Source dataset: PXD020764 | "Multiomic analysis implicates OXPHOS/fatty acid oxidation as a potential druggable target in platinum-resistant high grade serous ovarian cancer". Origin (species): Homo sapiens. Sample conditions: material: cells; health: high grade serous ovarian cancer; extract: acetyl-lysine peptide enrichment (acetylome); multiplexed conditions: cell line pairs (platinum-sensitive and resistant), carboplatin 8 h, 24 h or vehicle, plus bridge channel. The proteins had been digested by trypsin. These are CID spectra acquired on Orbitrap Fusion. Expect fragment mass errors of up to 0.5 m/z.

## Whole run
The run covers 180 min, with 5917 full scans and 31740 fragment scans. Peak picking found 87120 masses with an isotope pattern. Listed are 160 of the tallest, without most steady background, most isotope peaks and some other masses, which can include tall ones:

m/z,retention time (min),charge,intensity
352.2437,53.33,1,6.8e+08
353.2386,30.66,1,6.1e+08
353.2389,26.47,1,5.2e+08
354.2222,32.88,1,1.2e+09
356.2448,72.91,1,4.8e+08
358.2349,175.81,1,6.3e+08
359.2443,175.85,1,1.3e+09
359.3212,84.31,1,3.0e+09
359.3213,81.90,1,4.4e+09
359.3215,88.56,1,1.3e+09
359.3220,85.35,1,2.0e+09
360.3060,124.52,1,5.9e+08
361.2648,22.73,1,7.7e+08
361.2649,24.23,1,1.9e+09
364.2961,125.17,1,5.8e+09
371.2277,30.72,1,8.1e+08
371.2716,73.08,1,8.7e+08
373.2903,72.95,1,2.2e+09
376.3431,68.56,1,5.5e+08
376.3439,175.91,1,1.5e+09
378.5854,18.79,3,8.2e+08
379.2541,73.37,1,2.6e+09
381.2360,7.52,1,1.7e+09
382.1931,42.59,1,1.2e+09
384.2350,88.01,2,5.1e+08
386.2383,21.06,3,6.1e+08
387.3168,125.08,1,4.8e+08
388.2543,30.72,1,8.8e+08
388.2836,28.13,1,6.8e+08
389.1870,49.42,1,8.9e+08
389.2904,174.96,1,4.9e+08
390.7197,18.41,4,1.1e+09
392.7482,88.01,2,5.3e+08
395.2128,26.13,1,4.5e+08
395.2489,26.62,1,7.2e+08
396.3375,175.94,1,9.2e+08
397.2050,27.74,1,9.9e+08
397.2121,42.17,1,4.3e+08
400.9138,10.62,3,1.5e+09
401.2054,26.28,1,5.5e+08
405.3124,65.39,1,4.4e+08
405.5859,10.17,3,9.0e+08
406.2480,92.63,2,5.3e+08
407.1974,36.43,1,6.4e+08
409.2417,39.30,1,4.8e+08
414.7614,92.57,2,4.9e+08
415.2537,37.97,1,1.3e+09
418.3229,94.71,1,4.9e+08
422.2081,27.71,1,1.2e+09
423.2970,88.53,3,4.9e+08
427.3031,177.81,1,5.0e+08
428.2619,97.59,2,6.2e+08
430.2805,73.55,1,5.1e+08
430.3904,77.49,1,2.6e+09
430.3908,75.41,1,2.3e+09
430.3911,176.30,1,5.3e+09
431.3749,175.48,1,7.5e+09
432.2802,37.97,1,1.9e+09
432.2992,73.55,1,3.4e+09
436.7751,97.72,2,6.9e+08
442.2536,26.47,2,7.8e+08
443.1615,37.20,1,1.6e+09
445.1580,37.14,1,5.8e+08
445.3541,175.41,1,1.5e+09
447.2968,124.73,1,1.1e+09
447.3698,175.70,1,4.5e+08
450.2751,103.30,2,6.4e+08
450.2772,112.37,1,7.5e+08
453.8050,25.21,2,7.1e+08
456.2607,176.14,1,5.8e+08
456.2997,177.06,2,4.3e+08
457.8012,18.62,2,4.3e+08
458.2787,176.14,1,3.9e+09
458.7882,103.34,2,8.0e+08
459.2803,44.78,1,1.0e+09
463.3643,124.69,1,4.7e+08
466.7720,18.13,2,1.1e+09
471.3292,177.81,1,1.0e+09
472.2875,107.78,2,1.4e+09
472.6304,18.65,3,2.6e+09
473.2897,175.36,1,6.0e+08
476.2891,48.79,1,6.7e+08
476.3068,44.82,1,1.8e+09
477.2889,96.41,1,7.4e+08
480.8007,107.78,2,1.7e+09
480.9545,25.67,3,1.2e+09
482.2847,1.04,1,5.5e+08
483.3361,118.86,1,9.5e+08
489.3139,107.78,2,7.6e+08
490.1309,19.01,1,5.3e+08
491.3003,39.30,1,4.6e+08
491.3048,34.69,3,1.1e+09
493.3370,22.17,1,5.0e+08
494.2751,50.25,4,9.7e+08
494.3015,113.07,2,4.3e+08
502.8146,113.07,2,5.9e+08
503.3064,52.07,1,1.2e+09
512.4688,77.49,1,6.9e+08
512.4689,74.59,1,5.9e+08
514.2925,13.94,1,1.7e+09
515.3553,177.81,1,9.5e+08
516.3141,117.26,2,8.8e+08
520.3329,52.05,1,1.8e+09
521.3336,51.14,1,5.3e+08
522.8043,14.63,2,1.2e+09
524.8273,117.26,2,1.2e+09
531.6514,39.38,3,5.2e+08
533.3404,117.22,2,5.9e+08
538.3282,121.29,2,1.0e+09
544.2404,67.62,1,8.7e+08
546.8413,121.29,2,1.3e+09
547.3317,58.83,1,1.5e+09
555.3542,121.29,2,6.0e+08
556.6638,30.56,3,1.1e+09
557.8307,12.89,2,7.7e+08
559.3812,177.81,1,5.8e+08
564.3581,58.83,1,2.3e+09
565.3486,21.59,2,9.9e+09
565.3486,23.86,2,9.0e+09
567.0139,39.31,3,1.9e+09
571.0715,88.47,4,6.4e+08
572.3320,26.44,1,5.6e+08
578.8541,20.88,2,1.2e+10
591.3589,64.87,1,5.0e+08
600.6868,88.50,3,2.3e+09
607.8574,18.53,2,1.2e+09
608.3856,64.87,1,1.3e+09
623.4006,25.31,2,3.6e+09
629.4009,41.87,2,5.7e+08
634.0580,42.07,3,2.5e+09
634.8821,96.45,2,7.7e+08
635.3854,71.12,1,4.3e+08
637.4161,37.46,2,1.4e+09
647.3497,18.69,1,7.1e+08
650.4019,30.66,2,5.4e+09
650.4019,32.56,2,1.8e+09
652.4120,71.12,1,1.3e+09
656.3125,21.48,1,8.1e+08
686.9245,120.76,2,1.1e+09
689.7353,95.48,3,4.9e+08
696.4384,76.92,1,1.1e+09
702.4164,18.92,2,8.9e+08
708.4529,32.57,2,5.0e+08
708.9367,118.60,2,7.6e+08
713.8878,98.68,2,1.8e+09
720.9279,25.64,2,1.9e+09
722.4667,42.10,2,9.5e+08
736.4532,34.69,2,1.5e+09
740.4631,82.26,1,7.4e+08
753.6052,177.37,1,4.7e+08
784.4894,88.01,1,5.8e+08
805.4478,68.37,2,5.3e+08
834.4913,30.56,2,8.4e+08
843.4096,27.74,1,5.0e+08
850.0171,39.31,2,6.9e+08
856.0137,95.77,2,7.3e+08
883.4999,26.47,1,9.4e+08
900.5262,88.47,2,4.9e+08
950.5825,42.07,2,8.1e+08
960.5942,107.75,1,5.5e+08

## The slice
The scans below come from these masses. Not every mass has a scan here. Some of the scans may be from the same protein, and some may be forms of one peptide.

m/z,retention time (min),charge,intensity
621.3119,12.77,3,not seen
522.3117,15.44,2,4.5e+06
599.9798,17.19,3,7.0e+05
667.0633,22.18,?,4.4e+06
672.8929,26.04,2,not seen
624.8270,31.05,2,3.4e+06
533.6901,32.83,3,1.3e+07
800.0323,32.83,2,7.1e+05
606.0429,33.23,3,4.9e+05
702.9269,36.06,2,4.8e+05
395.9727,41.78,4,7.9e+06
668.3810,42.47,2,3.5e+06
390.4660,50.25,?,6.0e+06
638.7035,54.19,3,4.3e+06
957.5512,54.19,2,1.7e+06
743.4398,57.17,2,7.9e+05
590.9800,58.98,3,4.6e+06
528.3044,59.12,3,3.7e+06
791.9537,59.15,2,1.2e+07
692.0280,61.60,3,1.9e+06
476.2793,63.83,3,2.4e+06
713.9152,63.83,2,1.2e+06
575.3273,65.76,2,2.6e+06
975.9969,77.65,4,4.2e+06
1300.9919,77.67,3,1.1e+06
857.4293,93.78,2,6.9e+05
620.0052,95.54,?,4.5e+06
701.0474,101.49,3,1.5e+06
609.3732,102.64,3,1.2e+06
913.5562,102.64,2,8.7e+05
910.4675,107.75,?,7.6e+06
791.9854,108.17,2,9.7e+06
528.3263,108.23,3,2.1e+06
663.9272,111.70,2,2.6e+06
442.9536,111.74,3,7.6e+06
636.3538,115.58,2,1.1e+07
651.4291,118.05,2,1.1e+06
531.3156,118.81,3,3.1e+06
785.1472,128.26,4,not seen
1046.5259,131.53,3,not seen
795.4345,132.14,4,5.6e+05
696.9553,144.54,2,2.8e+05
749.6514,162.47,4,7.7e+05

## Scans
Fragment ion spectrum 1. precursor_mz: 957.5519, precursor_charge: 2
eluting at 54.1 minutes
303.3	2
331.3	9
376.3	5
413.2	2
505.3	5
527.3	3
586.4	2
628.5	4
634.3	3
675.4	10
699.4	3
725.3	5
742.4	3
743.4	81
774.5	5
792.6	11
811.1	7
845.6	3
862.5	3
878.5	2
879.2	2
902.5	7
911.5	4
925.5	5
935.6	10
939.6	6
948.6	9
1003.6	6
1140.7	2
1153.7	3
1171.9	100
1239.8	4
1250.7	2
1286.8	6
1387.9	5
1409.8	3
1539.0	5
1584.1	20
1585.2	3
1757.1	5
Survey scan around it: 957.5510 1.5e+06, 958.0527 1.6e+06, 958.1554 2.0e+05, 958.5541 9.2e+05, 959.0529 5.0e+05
Likeliest peptide: [TMT6plex]-TPVTDPATGAVK[Acetyl]EK[TMT6plex] (very strong, 99%)
Protein: Very long-chain specific acyl-CoA dehydrogenase, mitochondrial (ACADVL, P49748)
Marked peaks:
- 303.3: a1
- 331.3: b1
- 376.3: y1
- 505.3: y2
- 527.3: b3
- 586.4: y9++
- 628.5: b4
- 675.4: y3
- 725.3: b5-H2O
- 743.4: b5
- 774.5: y4
- 792.6: y13++
- 845.6: y5
- 902.5: y6
- 911.5: b7
- 948.6: precursor-H2O++
- 1003.6: y7
- 1140.7: b10
- 1153.7: y9-H2O
- 1171.9: y9
- 1239.8: b11
- 1286.8: y10
- 1387.9: y11
- 1409.8: b12
- 1539.0: b13
- 1584.1: y13
- 1585.2: y13 isotope

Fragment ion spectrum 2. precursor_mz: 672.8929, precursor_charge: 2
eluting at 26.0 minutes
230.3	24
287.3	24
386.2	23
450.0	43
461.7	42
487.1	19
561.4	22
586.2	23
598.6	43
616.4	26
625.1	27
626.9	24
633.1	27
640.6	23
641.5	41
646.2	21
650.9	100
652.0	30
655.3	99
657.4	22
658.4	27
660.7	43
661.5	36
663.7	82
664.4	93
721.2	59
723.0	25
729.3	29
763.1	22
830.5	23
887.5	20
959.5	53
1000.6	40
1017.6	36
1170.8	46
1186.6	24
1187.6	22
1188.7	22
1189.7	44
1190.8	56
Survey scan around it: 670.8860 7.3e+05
Likeliest peptide: [TMT6plex]-GVTNQTGLK[Acetyl]R (very strong, 99%)
Protein: Probable U3 small nucleolar RNA-associated protein 11 (UTP11, Q9Y3A2)
Marked peaks:
- 287.3: b1
- 386.2: b2
- 586.2: b9++
- 616.4: y5
- 663.7: precursor-H2O++
- 830.5: b6
- 887.5: b7
- 959.5: y8
- 1000.6: b8
- 1170.8: b9

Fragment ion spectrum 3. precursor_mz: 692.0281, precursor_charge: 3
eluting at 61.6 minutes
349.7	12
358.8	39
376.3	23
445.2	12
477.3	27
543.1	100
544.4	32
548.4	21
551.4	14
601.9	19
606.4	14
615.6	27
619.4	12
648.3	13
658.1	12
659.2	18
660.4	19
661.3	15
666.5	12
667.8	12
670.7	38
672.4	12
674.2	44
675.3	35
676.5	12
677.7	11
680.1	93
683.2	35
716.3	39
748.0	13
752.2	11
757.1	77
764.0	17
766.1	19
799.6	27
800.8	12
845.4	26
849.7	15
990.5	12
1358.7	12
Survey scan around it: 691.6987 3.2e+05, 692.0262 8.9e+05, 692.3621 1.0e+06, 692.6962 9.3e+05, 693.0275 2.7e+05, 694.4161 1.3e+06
Likeliest peptide: [Acetyl]-METSALK[Acetyl]QQEQPAATK[TMT6plex] (very strong, 99%)
Protein: Replication factor C subunit 5 (RFC5, P40937)
Marked peaks:
- 358.8: y5++
- 376.3: y1
- 477.3: y2
- 548.4: y3
- 551.4: b9++ or y8++
- 606.4: y9-H2O++
- 615.6: y9++ or b10++
- 619.4: y4
- 680.1: b11++
- 716.3: y5
- 748.0: y11-H2O++
- 757.1: y11++
- 764.0: b13++
- 799.6: b14++
- 845.4: b7
- 1358.7: b11

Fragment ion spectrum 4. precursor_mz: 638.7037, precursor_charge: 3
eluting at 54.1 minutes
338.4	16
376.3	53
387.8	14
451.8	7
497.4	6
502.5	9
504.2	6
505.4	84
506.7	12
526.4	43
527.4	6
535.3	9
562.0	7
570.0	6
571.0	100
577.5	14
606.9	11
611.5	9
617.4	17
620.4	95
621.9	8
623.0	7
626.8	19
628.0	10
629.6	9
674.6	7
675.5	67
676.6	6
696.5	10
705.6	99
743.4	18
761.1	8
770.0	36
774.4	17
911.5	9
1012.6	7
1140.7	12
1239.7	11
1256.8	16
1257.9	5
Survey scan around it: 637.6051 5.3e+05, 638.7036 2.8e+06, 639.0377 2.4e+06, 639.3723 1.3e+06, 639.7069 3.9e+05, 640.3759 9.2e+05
The same neutral mass as scan 1, in a different charge state and at about the same time. The peaks in common include that scan's b5, b7, b10, b11, y1, y2, y3 and y4.
Likeliest peptide: [TMT6plex]-TPVTDPATGAVK[Acetyl]EK[TMT6plex] (very strong, 99%)
Protein: Very long-chain specific acyl-CoA dehydrogenase, mitochondrial (ACADVL, P49748)
Marked peaks:
- 338.4: y3++
- 376.3: y1
- 387.8: y4++
- 451.8: y6++
- 502.5: y7++
- 505.4: y2
- 506.7: b8++
- 526.4: b9-H2O++
- 535.3: b9++
- 562.0: b10-H2O++
- 571.0: b10++
- 577.5: y9-H2O++
- 611.5: b11-H2O++
- 620.4: b11++
- 675.5: y3
- 676.6: y3 isotope
- 696.5: b12-H2O++
- 705.6: b12++
- 743.4: b5
- 761.1: b13-H2O++
- 770.0: b13++
- 774.4: y4
- 911.5: b7
- 1012.6: b8
- 1140.7: b10
- 1239.7: b11

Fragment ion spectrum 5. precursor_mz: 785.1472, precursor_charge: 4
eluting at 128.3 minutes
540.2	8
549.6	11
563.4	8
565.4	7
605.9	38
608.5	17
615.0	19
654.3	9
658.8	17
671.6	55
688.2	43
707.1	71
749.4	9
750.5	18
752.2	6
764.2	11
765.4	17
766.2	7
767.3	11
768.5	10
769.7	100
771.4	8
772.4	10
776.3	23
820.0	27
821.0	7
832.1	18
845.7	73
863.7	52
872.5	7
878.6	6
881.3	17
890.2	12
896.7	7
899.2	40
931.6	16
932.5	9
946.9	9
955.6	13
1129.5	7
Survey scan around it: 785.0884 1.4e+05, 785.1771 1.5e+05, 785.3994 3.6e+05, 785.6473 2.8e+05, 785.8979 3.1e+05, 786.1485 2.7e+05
Likeliest peptide: [TMT6plex]-YAVWFGGSMLASTPEFYQVC[Carbamidomethyl]HTK[TMT6plex] (strong, 90%)
Protein: Actin-related protein 3 (ACTR3, P61158)
Marked peaks:
- 563.4: b3
- 671.6: b10++
- 707.1: b11++
- 749.4: b4
- 750.5: b12++
- 769.7: y10++
- 820.0: y11++
- 863.7: y12++
- 878.6: b5-H2O
- 896.7: b5
- 899.2: y13++
- 955.6: y14++

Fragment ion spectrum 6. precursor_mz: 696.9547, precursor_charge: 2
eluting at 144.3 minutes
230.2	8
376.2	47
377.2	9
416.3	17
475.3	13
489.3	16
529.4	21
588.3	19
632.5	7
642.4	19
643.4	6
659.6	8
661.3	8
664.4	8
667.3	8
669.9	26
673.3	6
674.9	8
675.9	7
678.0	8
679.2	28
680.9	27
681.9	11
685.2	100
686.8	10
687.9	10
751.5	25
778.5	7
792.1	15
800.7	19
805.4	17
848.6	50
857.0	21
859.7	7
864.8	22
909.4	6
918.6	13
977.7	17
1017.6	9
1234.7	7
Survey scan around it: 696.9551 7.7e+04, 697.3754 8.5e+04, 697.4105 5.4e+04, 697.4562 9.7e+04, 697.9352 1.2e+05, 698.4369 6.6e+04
Likeliest peptide: [TMT6plex]-WLLYLVK[TMT6plex] (very strong, 99%)
Protein: Integrin alpha-6 (ITGA6, P23229)
Marked peaks:
- 376.2: y1
- 377.2: y1 isotope
- 416.3: b1
- 475.3: y2
- 489.3: y6++
- 529.4: b2
- 588.3: y3
- 642.4: b3
- 643.4: b3 isotope
- 687.9: precursor-H2O++
- 751.5: y4
- 805.4: b4
- 918.6: b5
- 977.7: y6
- 1017.6: b6

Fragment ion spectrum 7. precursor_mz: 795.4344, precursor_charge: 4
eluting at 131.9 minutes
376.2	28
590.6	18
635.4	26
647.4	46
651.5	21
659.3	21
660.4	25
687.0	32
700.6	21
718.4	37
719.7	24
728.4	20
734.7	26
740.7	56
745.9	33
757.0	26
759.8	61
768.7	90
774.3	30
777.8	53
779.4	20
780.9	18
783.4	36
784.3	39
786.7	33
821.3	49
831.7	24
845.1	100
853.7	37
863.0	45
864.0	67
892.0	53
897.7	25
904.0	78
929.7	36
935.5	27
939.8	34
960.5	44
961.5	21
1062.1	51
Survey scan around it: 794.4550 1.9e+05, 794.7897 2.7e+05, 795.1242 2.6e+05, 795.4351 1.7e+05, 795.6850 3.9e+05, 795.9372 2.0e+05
Likeliest peptide: [TMT6plex]-FTFYDGPPFATGLPHYGHILAGTIK[TMT6plex] (very strong, 99%)
Protein: Isoleucine--tRNA ligase, cytoplasmic (IARS1, P41252)
Marked peaks:
- 376.2: y1
- 590.6: y3
- 647.4: y4
- 651.5: y10++ or b9++
- 718.4: y5
- 740.7: y19+++
- 745.9: b18+++
- 757.0: b12-H2O++
- 768.7: y12++
- 783.4: b19+++
- 821.3: b20+++
- 831.7: y6
- 853.7: y14++
- 864.0: b22+++
- 897.7: b23+++
- 904.0: y15++
- 939.8: y16++ or b15++
- 960.5: b6
- 961.5: b6 isotope

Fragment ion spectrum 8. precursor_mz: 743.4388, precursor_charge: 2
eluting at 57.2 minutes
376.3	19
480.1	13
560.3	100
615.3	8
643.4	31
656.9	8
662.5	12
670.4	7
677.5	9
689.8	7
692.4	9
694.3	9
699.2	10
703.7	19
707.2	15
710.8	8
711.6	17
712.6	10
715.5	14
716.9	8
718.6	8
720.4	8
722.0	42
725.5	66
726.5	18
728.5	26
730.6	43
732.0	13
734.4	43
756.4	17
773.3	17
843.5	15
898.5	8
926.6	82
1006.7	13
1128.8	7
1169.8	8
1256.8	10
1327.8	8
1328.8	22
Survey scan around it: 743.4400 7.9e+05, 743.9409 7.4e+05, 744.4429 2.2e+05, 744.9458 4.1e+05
Likeliest peptide: [TMT6plex]-SYYLK[Acetyl]PSK[TMT6plex] (very strong, 99%)
Protein: Protein NipSnap homolog 3A (NIPSNAP3A, Q9UFN0)
Marked peaks:
- 376.3: y1
- 480.1: b2
- 560.3: y3
- 615.3: a3
- 643.4: b3
- 728.5: a4
- 730.6: y4
- 734.4: precursor-H2O++
- 756.4: b4
- 843.5: y5
- 898.5: a5
- 926.6: b5
- 1006.7: y6
- 1169.8: y7

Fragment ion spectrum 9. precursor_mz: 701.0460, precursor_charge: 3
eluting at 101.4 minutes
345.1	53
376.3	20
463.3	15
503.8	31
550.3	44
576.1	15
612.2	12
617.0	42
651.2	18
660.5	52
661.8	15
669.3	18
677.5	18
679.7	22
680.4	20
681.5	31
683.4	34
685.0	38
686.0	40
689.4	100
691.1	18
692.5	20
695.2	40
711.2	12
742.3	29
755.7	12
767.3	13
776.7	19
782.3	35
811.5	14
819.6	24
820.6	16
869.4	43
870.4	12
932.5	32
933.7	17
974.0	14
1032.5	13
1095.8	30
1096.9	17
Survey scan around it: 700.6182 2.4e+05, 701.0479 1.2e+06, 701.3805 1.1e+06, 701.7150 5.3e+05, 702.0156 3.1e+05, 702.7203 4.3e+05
Likeliest peptide: [TMT6plex]-MTMLLLYHSTMSSK[TMT6plex] (very strong, 99%)
Protein: Nuclear mitotic apparatus protein 1 (NUMA1, Q14980)
Marked peaks:
- 376.3: y1
- 463.3: y2
- 503.8: y7++ or y11+++
- 550.3: y3
- 617.0: b8++
- 660.5: b9++
- 681.5: y4
- 695.2: precursor-H2O+++
- 711.2: b10++
- 767.3: b11-H2O++
- 776.7: b11++
- 782.3: y5
- 819.6: b5 or b12++
- 869.4: y6
- 870.4: y6 isotope
- 932.5: b6

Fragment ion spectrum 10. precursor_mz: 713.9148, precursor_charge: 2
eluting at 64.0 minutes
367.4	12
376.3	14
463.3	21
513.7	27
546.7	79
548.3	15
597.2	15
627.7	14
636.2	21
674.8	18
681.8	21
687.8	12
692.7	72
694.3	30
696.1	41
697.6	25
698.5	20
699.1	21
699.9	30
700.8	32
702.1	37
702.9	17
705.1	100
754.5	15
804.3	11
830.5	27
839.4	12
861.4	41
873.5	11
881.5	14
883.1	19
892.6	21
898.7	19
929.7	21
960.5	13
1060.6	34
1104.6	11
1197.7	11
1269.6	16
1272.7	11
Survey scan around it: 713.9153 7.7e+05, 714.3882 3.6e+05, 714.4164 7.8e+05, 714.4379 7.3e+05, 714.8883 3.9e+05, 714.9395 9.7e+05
Likeliest peptide: [TMT6plex]-HMVMQK[Acetyl]LLR (very strong, 98%)
Protein: Poly(U)-binding-splicing factor PUF60 (PUF60, Q9UHX1)
Marked peaks:
- 367.4: b1
- 597.2: b3
- 699.9: y5
- 705.1: precursor-H2O++
- 830.5: y6
- 839.4: b5-NH3
- 929.7: y7
- 1060.6: y8

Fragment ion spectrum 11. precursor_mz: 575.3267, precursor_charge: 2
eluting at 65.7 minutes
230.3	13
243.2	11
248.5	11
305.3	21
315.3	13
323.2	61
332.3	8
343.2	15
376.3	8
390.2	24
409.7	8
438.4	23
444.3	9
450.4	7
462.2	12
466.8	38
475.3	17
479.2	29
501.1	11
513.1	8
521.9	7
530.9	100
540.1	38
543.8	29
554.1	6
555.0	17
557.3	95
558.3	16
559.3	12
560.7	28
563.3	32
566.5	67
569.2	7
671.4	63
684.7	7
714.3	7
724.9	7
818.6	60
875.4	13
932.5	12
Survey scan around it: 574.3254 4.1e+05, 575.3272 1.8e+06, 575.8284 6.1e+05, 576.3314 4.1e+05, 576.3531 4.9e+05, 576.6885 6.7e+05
Likeliest peptide: [TMT6plex]-LSAK[Acetyl]FGGQA (very strong, 99%)
Protein: Putative protein FAM10A5 (ST13P5, Q8NFI4) (or a close relative)
Marked peaks:
- 315.3: a1
- 332.3: y4
- 343.2: b1
- 409.7: b5++
- 438.4: b6++
- 462.2: y5-NH3
- 466.8: b7++
- 479.2: y5
- 530.9: b8++
- 566.5: precursor-H2O++
- 671.4: b4
- 818.6: b5
- 875.4: b6
- 932.5: b7

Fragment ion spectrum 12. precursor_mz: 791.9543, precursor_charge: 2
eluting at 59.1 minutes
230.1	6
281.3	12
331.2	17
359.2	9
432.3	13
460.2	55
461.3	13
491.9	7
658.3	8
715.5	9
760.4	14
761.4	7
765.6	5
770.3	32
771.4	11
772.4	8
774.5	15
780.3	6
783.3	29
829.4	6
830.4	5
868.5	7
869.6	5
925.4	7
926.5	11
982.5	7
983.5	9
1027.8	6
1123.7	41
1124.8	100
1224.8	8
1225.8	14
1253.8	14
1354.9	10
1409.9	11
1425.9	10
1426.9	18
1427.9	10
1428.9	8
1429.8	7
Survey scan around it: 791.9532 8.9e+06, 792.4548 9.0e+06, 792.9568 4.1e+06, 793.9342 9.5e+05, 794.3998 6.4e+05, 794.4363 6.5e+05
Likeliest peptide: [TMT6plex]-TEPTGPK[Acetyl]LEALR (very strong, 99%)
Protein: Nuclear mitotic apparatus protein 1 (NUMA1, Q14980)
Marked peaks:
- 331.2: b1
- 359.2: y3
- 432.3: a2
- 460.2: b2
- 461.3: b2 isotope
- 491.9: b7++
- 658.3: b4
- 715.5: b5
- 783.3: precursor-H2O++
- 868.5: y7
- 869.6: y7 isotope
- 925.4: y8
- 982.5: b7
- 1123.7: y10
- 1224.8: b9

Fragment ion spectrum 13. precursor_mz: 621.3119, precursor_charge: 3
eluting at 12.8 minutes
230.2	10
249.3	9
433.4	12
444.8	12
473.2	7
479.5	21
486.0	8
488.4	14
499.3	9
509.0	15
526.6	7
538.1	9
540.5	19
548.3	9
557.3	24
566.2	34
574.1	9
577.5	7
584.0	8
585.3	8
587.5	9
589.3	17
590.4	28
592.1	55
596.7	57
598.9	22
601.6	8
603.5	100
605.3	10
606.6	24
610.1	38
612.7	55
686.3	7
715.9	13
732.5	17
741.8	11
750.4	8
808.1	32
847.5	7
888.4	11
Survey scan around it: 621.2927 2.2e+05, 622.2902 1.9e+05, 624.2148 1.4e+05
Likeliest peptide: no reliable match

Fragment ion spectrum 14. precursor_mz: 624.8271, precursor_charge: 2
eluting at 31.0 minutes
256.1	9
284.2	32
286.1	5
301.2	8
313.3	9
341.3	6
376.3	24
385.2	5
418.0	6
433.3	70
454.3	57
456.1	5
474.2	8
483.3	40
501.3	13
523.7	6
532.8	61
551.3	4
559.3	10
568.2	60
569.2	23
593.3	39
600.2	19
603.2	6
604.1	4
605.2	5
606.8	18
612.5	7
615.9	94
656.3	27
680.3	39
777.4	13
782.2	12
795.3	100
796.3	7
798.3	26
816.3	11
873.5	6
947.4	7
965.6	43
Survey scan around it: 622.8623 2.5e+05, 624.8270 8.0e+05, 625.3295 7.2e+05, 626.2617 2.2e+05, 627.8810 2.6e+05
Likeliest peptide: [Acetyl]-AAVK[Acetyl]DSC[Carbamidomethyl]GK[TMT6plex] (very strong, 99%)
Protein: Prefoldin subunit 3 (VBP1, P61758)
Marked peaks:
- 256.1: a3
- 284.2: b3
- 376.3: y1
- 433.3: y2
- 454.3: b4
- 474.2: y6-H2O++
- 483.3: y6++
- 523.7: y7-H2O++
- 532.8: y7++
- 551.3: b5-H2O
- 559.3: y8-H2O++
- 568.2: y8++
- 593.3: y3
- 615.9: precursor-H2O++
- 656.3: b6
- 680.3: y4
- 777.4: y5-H2O
- 795.3: y5
- 796.3: y5 isotope
- 798.3: b7-H2O
- 816.3: b7
- 873.5: b8
- 947.4: y6-H2O
- 965.6: y6

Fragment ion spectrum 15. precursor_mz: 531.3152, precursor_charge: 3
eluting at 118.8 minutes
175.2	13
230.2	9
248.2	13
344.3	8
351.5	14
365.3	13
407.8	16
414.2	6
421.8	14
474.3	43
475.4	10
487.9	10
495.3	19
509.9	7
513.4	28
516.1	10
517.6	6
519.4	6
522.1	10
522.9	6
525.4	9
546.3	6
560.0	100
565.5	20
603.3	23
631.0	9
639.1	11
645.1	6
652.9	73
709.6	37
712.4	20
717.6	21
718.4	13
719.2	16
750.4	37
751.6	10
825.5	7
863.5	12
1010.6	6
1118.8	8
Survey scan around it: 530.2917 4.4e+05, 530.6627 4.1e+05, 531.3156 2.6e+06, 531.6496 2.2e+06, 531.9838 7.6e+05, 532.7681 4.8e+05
Likeliest peptide: [TMT6plex]-RPVFIFEWLR (very strong, 99%)
Protein: HEAT repeat-containing protein 5B (HEATR5B, Q9P2D3)
Marked peaks:
- 175.2: y1
- 365.3: b4++
- 421.8: b5++
- 474.3: y3
- 475.4: y3 isotope
- 495.3: b6++
- 525.4: precursor-H2O+++
- 546.3: y8-H2O++
- 560.0: b7++
- 603.3: y4
- 652.9: b8++
- 709.6: b9++
- 712.4: b4-NH3
- 750.4: y5
- 751.6: y5 isotope
- 825.5: b5-NH3
- 863.5: y6
- 1010.6: y7
- 1118.8: b7

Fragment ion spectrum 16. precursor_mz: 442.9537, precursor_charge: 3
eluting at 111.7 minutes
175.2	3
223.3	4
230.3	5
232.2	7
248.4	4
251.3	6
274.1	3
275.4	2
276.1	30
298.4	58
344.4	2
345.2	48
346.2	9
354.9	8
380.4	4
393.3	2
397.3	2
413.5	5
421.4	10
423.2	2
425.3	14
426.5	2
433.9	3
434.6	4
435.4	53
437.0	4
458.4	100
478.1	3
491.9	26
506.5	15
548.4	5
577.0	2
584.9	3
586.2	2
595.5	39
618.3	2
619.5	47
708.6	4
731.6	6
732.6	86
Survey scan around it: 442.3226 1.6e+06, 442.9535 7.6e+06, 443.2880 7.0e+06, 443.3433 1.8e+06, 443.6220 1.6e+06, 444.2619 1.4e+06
Likeliest peptide: [TMT6plex]-YLLLHLLGR (very strong, 99%)
Protein: Serine/threonine-protein kinase tousled-like 1 (TLK1, Q9UKI8) (or a close relative)
Marked peaks:
- 175.2: y1
- 232.2: y2
- 298.4: y5++
- 345.2: y3
- 354.9: y6++
- 393.3: b1
- 435.4: b5++
- 458.4: y4
- 491.9: b6++
- 506.5: b2
- 577.0: b8++
- 595.5: y5
- 619.5: b3
- 708.6: y6
- 732.6: b4

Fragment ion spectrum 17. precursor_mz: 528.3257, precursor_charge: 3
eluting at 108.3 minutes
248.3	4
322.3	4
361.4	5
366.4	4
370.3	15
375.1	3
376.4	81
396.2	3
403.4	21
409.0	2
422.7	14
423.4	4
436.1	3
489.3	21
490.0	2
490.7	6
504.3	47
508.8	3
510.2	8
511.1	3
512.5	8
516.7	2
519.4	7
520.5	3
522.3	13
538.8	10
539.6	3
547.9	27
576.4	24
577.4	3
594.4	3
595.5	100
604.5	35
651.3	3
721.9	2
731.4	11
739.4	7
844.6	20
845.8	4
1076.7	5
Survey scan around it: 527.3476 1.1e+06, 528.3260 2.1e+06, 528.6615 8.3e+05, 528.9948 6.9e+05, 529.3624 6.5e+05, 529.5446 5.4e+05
Likeliest peptide: [TMT6plex]-VTIMGIYSIK[TMT6plex] (very strong, 99%)
Protein: DNA replication licensing factor MCM5 (MCM5, P33992)
Marked peaks:
- 366.4: b5++
- 370.3: y4++
- 376.4: y1
- 422.7: b6++
- 489.3: y2
- 504.3: b7++
- 522.3: precursor-H2O+++
- 538.8: b8-H2O++
- 547.9: b8++
- 576.4: y3
- 595.5: b9-H2O++
- 604.5: b9++
- 731.4: b5
- 739.4: y4
- 844.6: b6

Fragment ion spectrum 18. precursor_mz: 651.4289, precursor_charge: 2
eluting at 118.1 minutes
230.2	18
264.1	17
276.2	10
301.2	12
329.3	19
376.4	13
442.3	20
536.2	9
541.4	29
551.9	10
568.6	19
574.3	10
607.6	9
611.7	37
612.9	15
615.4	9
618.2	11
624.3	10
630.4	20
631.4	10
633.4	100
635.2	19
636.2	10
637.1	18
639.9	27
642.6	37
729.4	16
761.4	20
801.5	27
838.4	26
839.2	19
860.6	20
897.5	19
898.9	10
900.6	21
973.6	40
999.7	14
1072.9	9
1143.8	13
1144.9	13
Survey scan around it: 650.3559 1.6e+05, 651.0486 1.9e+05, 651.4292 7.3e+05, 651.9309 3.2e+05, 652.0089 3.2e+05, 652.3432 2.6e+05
Likeliest peptide: [TMT6plex]-VLVLFVVQR (very strong, 99%)
Protein: Roquin-1 (RC3H1, Q5TC82) (or a close relative)
Marked peaks:
- 301.2: a1
- 329.3: b1
- 442.3: b2
- 541.4: b3
- 630.4: y5-H2O
- 642.6: precursor-H2O++
- 761.4: y6
- 801.5: b5
- 860.6: y7
- 900.6: b6
- 973.6: y8
- 999.7: b7

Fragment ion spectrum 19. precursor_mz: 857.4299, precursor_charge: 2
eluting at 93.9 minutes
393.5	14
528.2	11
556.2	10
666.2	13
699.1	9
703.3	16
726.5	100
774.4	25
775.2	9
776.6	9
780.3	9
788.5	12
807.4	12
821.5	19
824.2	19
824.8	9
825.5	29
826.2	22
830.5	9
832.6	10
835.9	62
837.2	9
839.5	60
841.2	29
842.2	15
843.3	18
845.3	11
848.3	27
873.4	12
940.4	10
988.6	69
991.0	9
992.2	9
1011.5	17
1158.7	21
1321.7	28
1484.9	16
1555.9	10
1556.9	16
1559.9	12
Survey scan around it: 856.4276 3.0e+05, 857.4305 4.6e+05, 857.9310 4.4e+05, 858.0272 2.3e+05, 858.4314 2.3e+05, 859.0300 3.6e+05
Likeliest peptide: [TMT6plex]-YYFAVDTMYVGR (very strong, 99%)
Protein: Protein YIF1B (YIF1B, Q5BJH7)
Marked peaks:
- 393.5: b1
- 528.2: a2
- 556.2: b2
- 703.3: b3
- 726.5: y6
- 774.4: b4
- 775.2: b4 isotope
- 841.2: y7
- 842.2: y7 isotope
- 848.3: precursor-H2O++
- 873.4: b5
- 940.4: y8
- 988.6: b6
- 1011.5: y9
- 1158.7: y10
- 1321.7: y11

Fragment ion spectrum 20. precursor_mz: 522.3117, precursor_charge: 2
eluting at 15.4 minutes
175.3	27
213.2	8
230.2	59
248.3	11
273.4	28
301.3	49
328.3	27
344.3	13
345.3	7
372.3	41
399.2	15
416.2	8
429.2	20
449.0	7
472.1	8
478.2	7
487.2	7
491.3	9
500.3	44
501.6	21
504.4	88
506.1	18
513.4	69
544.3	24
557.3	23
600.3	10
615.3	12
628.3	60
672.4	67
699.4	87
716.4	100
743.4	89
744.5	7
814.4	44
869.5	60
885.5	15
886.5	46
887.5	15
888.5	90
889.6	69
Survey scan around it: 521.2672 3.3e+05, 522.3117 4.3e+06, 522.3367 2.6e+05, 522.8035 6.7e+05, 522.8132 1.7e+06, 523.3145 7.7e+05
Likeliest peptide: [TMT6plex]-AAGAGAAK[Acetyl]R (very strong, 99%)
Protein: Histone H1.5 (H1-5, P16401)
Marked peaks:
- 175.3: y1
- 301.3: b1
- 344.3: a2
- 372.3: b2 or y8++
- 399.2: y3-NH3
- 416.2: y3
- 429.2: b3
- 487.2: y4
- 500.3: b4
- 513.4: precursor-H2O++
- 544.3: y5
- 557.3: b5
- 600.3: a6
- 615.3: y6
- 628.3: b6
- 672.4: y7
- 699.4: b7
- 743.4: y8
- 744.5: y8 isotope
- 869.5: b8

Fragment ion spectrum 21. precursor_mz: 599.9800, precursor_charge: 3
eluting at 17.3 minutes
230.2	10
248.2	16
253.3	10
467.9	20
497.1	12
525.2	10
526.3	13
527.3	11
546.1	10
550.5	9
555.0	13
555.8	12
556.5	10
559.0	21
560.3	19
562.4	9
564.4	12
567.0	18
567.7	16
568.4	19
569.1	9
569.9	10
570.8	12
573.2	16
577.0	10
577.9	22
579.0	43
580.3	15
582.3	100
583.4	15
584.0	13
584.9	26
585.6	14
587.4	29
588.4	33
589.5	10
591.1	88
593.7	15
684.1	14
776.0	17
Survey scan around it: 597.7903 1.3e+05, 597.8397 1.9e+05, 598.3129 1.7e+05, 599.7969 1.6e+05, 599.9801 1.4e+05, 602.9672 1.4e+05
Likeliest peptide: no peptide assigned

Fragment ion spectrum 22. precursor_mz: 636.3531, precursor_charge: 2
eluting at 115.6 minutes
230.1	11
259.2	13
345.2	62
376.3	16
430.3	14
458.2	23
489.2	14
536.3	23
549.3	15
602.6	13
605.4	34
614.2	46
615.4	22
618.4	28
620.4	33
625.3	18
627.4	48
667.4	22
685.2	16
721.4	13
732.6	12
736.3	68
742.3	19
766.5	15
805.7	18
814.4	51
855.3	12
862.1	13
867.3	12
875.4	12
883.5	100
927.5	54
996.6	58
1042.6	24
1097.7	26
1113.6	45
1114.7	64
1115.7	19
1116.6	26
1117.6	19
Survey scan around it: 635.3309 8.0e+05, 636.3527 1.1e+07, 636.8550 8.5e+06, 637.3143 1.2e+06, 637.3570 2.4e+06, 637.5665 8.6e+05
Likeliest peptide: [TMT6plex]-DIFMFITR (very strong, 99%)
Protein: Sister chromatid cohesion protein PDS5 homolog B (PDS5B, Q9NTI5)
Marked peaks:
- 259.2: y2-NH3
- 345.2: b1
- 430.3: a2
- 458.2: b2
- 536.3: y4
- 605.4: b3
- 627.4: precursor-H2O++
- 667.4: y5
- 736.3: b4
- 814.4: y6
- 883.5: b5
- 927.5: y7
- 996.6: b6
- 1097.7: b7

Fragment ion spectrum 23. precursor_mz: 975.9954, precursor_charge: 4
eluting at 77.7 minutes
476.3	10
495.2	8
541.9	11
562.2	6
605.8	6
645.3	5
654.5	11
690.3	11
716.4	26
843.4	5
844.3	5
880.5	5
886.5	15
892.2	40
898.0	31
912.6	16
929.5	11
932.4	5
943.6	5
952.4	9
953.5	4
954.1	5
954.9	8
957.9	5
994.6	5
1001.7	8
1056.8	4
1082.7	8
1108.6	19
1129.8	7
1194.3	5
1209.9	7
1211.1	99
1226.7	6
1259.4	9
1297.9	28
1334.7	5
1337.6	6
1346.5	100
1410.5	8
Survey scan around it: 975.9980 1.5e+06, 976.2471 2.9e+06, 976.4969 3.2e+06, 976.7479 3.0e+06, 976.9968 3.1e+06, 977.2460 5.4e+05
Likeliest peptide: [TMT6plex]-ISQSAPVK[Acetyl]QPPPLAPQSPQGGVMGGSNSNQQQQMR (strong, 90%)
Protein: Transcriptional coactivator YAP1 (YAP1, P46937)
Marked peaks:
- 541.9: b8++
- 562.2: y4
- 605.8: b9++
- 645.3: b4
- 654.5: b10++
- 690.3: y5
- 716.4: b5
- 843.4: b14++
- 892.2: b15++
- 912.6: b7
- 932.4: y7
- 943.6: y18-H2O++
- 952.4: y18++
- 1082.7: b8
- 1108.6: y21++
- 1209.9: b22-H2O++
- 1297.9: y25++
- 1334.7: y12
- 1346.5: y26++
- 1410.5: y27++

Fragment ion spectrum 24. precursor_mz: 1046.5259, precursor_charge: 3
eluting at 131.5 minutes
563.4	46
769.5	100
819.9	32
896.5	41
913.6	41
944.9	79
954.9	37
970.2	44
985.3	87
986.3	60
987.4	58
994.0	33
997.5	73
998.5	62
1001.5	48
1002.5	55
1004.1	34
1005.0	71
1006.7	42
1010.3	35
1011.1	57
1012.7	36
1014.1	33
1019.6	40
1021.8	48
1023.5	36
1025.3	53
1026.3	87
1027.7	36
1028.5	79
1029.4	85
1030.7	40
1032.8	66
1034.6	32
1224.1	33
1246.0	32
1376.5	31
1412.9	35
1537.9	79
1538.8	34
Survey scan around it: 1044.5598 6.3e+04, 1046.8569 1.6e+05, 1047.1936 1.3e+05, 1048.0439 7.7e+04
Same neutral mass as scan 5, in a different charge state, but 3 min later. Recurring here: scan 5's b3, b5 and y11++.
Likeliest peptide: [TMT6plex]-YAVWFGGSMLASTPEFYQVC[Carbamidomethyl]HTK[TMT6plex] (strong, 90%)
Protein: Actin-related protein 3 (ACTR3, P61158)
Marked peaks:
- 563.4: b3
- 819.9: y11++
- 896.5: b5
- 1001.5: y6
- 1412.9: b11
- 1537.9: y10
- 1538.8: y10 isotope

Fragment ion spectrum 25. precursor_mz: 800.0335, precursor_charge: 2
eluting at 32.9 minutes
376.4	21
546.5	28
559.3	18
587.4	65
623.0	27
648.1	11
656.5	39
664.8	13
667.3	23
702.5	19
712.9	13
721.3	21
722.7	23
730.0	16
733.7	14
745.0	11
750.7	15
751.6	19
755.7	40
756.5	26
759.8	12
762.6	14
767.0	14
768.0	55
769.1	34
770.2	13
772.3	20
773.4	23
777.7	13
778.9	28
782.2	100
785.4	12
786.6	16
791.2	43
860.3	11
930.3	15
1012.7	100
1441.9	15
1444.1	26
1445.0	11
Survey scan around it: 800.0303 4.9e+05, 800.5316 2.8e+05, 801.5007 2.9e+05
Likeliest peptide: [TMT6plex]-K[TMT6plex]PAAAGVK[Acetyl]K[TMT6plex] (very strong, 98%)
Protein: Histone H1.5 (H1-5, P16401)
Marked peaks:
- 376.4: y1
- 546.5: y2
- 559.3: a1
- 587.4: b1
- 656.5: a2
- 702.5: y4
- 755.7: b3
- 773.4: y5
- 791.2: precursor-H2O++
- 1012.7: y8

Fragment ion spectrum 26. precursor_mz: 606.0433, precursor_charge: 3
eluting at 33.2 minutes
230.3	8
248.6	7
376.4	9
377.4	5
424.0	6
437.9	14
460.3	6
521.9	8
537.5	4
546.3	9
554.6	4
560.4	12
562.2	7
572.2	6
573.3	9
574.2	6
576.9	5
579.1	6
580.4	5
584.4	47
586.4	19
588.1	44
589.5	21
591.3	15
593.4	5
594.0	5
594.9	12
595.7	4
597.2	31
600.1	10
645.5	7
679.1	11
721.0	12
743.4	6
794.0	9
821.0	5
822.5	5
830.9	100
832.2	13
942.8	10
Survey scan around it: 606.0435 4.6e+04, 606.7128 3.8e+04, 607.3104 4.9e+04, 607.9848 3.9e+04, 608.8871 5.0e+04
Likeliest peptide: [TMT6plex]-TEGK[TMT6plex]PAEVK[Acetyl]K[TMT6plex] (very strong, 99%)
Protein: Microtubule-associated protein 4 (MAP4, P27816)
Marked peaks:
- 376.4: y1
- 437.9: b4++
- 460.3: b2
- 521.9: b6++
- 546.3: y2
- 586.4: b7++
- 600.1: precursor-H2O+++
- 645.5: y3
- 679.1: y8++
- 721.0: b9++
- 743.4: y9++
- 942.8: y6

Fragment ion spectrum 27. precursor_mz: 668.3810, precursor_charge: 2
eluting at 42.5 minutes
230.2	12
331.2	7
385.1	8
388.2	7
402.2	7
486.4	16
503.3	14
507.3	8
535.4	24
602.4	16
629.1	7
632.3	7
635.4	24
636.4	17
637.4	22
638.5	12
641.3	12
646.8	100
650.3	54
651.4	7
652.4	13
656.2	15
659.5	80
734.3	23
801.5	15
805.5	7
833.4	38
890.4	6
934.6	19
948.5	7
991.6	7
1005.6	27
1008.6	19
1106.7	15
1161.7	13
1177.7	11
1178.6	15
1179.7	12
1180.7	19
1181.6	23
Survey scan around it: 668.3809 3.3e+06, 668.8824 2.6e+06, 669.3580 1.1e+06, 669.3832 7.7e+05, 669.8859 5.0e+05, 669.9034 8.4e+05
Likeliest peptide: [TMT6plex]-TGFQAVTGK[Acetyl]R (very strong, 99%)
Protein: Eukaryotic translation initiation factor 2 subunit 2 (EIF2S2, P20042)
Marked peaks:
- 331.2: b1
- 385.1: y3-NH3
- 388.2: b2
- 402.2: y3
- 486.4: y4-NH3
- 503.3: y4
- 507.3: a3
- 535.4: b3
- 602.4: y5
- 635.4: a4
- 659.5: precursor-H2O++
- 734.3: b5
- 801.5: y7
- 805.5: a6
- 833.4: b6
- 934.6: b7
- 948.5: y8
- 991.6: b8
- 1005.6: y9
- 1161.7: b9

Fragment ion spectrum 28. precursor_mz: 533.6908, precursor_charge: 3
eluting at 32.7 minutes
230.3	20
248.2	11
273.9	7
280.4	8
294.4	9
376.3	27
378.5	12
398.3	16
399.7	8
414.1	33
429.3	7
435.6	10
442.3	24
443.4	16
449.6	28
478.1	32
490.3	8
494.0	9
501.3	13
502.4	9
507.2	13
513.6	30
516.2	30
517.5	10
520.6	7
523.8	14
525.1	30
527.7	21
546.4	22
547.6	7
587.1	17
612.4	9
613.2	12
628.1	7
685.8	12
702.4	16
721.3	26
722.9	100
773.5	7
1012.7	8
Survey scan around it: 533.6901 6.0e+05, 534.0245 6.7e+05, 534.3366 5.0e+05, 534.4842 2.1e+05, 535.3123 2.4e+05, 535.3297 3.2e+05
Same neutral mass as scan 25, at another charge and at about the same time. Recurring here: scan 25's y1, y2, y4, y5 and y8.
Likeliest peptide: [TMT6plex]-K[TMT6plex]PAAAGVK[Acetyl]K[TMT6plex] (very strong, 99%)
Protein: Histone H1.5 (H1-5, P16401)
Marked peaks:
- 273.9: y2++
- 294.4: b1++
- 376.3: y1
- 414.1: b4++
- 449.6: b5++
- 478.1: b6++
- 507.2: y8++
- 546.4: y2
- 612.4: b8++
- 702.4: y4
- 773.5: y5
- 1012.7: y8

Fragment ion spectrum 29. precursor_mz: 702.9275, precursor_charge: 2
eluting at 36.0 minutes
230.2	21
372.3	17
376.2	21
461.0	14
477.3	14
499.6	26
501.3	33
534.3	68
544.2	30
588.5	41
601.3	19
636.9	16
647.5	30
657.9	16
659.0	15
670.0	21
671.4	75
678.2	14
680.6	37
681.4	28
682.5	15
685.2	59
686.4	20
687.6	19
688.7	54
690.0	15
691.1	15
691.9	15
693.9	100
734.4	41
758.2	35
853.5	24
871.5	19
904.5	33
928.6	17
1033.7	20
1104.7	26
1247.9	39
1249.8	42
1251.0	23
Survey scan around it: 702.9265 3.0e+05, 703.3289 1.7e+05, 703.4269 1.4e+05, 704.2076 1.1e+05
Likeliest peptide: [TMT6plex]-AAEK[Acetyl]SIGTK[TMT6plex] (very strong, 99%)
Protein: Caskin-2 (CASKIN2, Q8WXE0)
Marked peaks:
- 372.3: b2
- 376.2: y1
- 477.3: y2
- 501.3: b3
- 534.3: y3
- 647.5: y4
- 671.4: b4
- 693.9: precursor-H2O++
- 734.4: y5
- 853.5: b6-H2O
- 871.5: b6
- 904.5: y6
- 928.6: b7
- 1033.7: y7
- 1104.7: y8

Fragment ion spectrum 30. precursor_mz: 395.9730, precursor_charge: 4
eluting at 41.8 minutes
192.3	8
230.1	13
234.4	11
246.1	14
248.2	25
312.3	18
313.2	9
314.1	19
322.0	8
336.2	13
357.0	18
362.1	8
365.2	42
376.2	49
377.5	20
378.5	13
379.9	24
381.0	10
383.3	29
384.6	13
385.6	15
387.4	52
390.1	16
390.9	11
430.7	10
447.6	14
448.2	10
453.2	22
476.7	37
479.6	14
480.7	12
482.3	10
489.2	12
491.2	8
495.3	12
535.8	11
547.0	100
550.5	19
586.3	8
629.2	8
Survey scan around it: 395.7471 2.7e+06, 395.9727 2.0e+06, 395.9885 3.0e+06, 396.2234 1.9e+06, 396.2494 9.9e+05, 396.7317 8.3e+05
Likeliest peptide: [TMT6plex]-AGHQVMVFVHAR (very strong, 99%)
Protein: Activating signal cointegrator 1 complex subunit 3 (ASCC3, Q8N3C0)
Marked peaks:
- 192.3: y3++
- 246.1: y2
- 248.2: b3++
- 312.3: b4++
- 383.3: y3
- 476.7: b7++
- 482.3: y4
- 495.3: b3
- 550.5: b8++
- 629.2: y5

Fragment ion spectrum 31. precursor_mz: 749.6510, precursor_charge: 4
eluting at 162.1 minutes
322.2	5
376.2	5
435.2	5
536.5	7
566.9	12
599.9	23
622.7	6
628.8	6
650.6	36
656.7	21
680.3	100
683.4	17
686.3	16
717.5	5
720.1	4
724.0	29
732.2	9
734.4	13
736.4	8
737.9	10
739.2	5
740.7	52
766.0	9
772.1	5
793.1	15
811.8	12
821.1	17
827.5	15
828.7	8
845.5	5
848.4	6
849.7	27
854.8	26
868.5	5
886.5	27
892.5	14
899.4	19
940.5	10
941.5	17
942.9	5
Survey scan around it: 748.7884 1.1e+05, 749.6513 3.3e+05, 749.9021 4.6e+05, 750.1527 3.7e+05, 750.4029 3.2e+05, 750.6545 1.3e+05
Likeliest peptide: [TMT6plex]-ELHWHPQC[Carbamidomethyl]PGLLVSTALSGFTIFR (very strong, 99%)
Protein: Glutamate-rich WD repeat-containing protein 1 (GRWD1, Q9BQ67)
Marked peaks:
- 322.2: y2
- 435.2: y3
- 536.5: y4
- 566.9: b12+++
- 599.9: b13+++
- 680.3: b16-H2O+++
- 683.4: y5
- 686.3: b16+++
- 724.0: b17+++
- 734.4: y20+++
- 736.4: b10++
- 740.7: y6
- 793.1: b11++
- 821.1: b20+++
- 827.5: y7
- 849.7: b12++
- 854.8: b21+++
- 892.5: b22+++
- 899.4: b13++
- 940.5: y8
- 941.5: b23+++

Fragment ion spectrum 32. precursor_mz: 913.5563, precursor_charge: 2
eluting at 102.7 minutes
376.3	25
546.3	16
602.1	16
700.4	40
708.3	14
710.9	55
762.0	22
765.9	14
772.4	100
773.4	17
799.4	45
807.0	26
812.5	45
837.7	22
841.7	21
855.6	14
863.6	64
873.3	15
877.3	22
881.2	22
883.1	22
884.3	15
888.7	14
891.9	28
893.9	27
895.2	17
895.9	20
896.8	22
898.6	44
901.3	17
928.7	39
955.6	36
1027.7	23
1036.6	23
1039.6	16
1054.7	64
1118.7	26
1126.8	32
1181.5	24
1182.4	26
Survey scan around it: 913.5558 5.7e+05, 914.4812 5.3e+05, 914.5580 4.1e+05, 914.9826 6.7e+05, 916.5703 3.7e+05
Likeliest peptide: [TMT6plex]-ILEDVVGVPEK[Acetyl]K[TMT6plex] (very strong, 99%)
Protein: Targeting protein for Xklp2 (TPX2, Q9ULW0)
Marked peaks:
- 376.3: y1
- 546.3: y2
- 700.4: b4
- 772.4: y4
- 773.4: y4 isotope
- 799.4: b5
- 898.6: b6
- 928.7: y6
- 955.6: b7
- 1027.7: y7
- 1036.6: b8-H2O
- 1054.7: b8
- 1126.8: y8

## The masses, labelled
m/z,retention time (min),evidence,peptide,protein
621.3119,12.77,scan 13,unknown,-
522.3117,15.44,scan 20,[TMT6plex]-AAGAGAAK[Acetyl]R,H1-5
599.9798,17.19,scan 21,unknown,-
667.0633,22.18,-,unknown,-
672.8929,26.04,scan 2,[TMT6plex]-GVTNQTGLK[Acetyl]R,UTP11
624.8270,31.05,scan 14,[Acetyl]-AAVK[Acetyl]DSC[Carbamidomethyl]GK[TMT6plex],VBP1
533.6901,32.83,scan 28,[TMT6plex]-K[TMT6plex]PAAAGVK[Acetyl]K[TMT6plex],H1-5
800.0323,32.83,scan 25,[TMT6plex]-K[TMT6plex]PAAAGVK[Acetyl]K[TMT6plex],H1-5
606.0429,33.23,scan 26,[TMT6plex]-TEGK[TMT6plex]PAEVK[Acetyl]K[TMT6plex],MAP4
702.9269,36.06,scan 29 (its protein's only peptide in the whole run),[TMT6plex]-AAEK[Acetyl]SIGTK[TMT6plex],CASKIN2 (rests on one peptide)
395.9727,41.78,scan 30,[TMT6plex]-AGHQVMVFVHAR,ASCC3
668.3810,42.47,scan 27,[TMT6plex]-TGFQAVTGK[Acetyl]R,EIF2S2
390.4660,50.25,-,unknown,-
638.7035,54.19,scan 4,[TMT6plex]-TPVTDPATGAVK[Acetyl]EK[TMT6plex],ACADVL
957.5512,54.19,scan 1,[TMT6plex]-TPVTDPATGAVK[Acetyl]EK[TMT6plex],ACADVL
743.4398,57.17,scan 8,[TMT6plex]-SYYLK[Acetyl]PSK[TMT6plex],NIPSNAP3A
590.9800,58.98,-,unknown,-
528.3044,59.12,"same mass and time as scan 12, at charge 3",[TMT6plex]-TEPTGPK[Acetyl]LEALR,NUMA1
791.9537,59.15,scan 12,[TMT6plex]-TEPTGPK[Acetyl]LEALR,NUMA1
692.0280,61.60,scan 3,[Acetyl]-METSALK[Acetyl]QQEQPAATK[TMT6plex],RFC5
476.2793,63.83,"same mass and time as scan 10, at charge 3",[TMT6plex]-HMVMQK[Acetyl]LLR,PUF60
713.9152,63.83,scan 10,[TMT6plex]-HMVMQK[Acetyl]LLR,PUF60
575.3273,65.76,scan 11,[TMT6plex]-LSAK[Acetyl]FGGQA,ST13P5 (or a close relative)
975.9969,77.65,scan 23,[TMT6plex]-ISQSAPVK[Acetyl]QPPPLAPQSPQGGVMGGSNSNQQQQMR,YAP1
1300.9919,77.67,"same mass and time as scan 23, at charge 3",[TMT6plex]-ISQSAPVK[Acetyl]QPPPLAPQSPQGGVMGGSNSNQQQQMR,YAP1
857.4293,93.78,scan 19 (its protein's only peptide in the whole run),[TMT6plex]-YYFAVDTMYVGR,YIF1B (rests on one peptide)
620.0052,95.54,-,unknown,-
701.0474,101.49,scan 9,[TMT6plex]-MTMLLLYHSTMSSK[TMT6plex],NUMA1
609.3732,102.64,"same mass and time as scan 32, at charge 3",[TMT6plex]-ILEDVVGVPEK[Acetyl]K[TMT6plex],TPX2
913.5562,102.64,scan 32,[TMT6plex]-ILEDVVGVPEK[Acetyl]K[TMT6plex],TPX2
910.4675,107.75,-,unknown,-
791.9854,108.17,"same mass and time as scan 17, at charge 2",[TMT6plex]-VTIMGIYSIK[TMT6plex],MCM5
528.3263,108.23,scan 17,[TMT6plex]-VTIMGIYSIK[TMT6plex],MCM5
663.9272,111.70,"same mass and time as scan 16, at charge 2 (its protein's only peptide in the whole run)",[TMT6plex]-YLLLHLLGR,TLK1 (or a close relative) (rests on one peptide)
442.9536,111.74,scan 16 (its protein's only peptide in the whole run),[TMT6plex]-YLLLHLLGR,TLK1 (or a close relative) (rests on one peptide)
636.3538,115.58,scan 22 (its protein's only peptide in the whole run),[TMT6plex]-DIFMFITR,PDS5B (rests on one peptide)
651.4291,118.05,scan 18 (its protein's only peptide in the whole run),[TMT6plex]-VLVLFVVQR,RC3H1 (or a close relative) (rests on one peptide)
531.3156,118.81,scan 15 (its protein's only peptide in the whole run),[TMT6plex]-RPVFIFEWLR,HEATR5B (rests on one peptide)
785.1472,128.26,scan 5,[TMT6plex]-YAVWFGGSMLASTPEFYQVC[Carbamidomethyl]HTK[TMT6plex],ACTR3
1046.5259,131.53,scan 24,[TMT6plex]-YAVWFGGSMLASTPEFYQVC[Carbamidomethyl]HTK[TMT6plex],ACTR3
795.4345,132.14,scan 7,[TMT6plex]-FTFYDGPPFATGLPHYGHILAGTIK[TMT6plex],IARS1
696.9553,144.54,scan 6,[TMT6plex]-WLLYLVK[TMT6plex],ITGA6
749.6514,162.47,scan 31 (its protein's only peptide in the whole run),[TMT6plex]-ELHWHPQC[Carbamidomethyl]PGLLVSTALSGFTIFR,GRWD1 (rests on one peptide)

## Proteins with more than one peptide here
- Scans 9 and 12: 2 peptides of Nuclear mitotic apparatus protein 1 (NUMA1, Q14980). These scans cover residues 98-111 and 1115-1126 of its 2115 residues.
- Scans 20, 25 and 28: 2 peptides of Histone H1.5 (H1-5, P16401). These scans cover residues 28-36 and 161-169 of its 226 residues.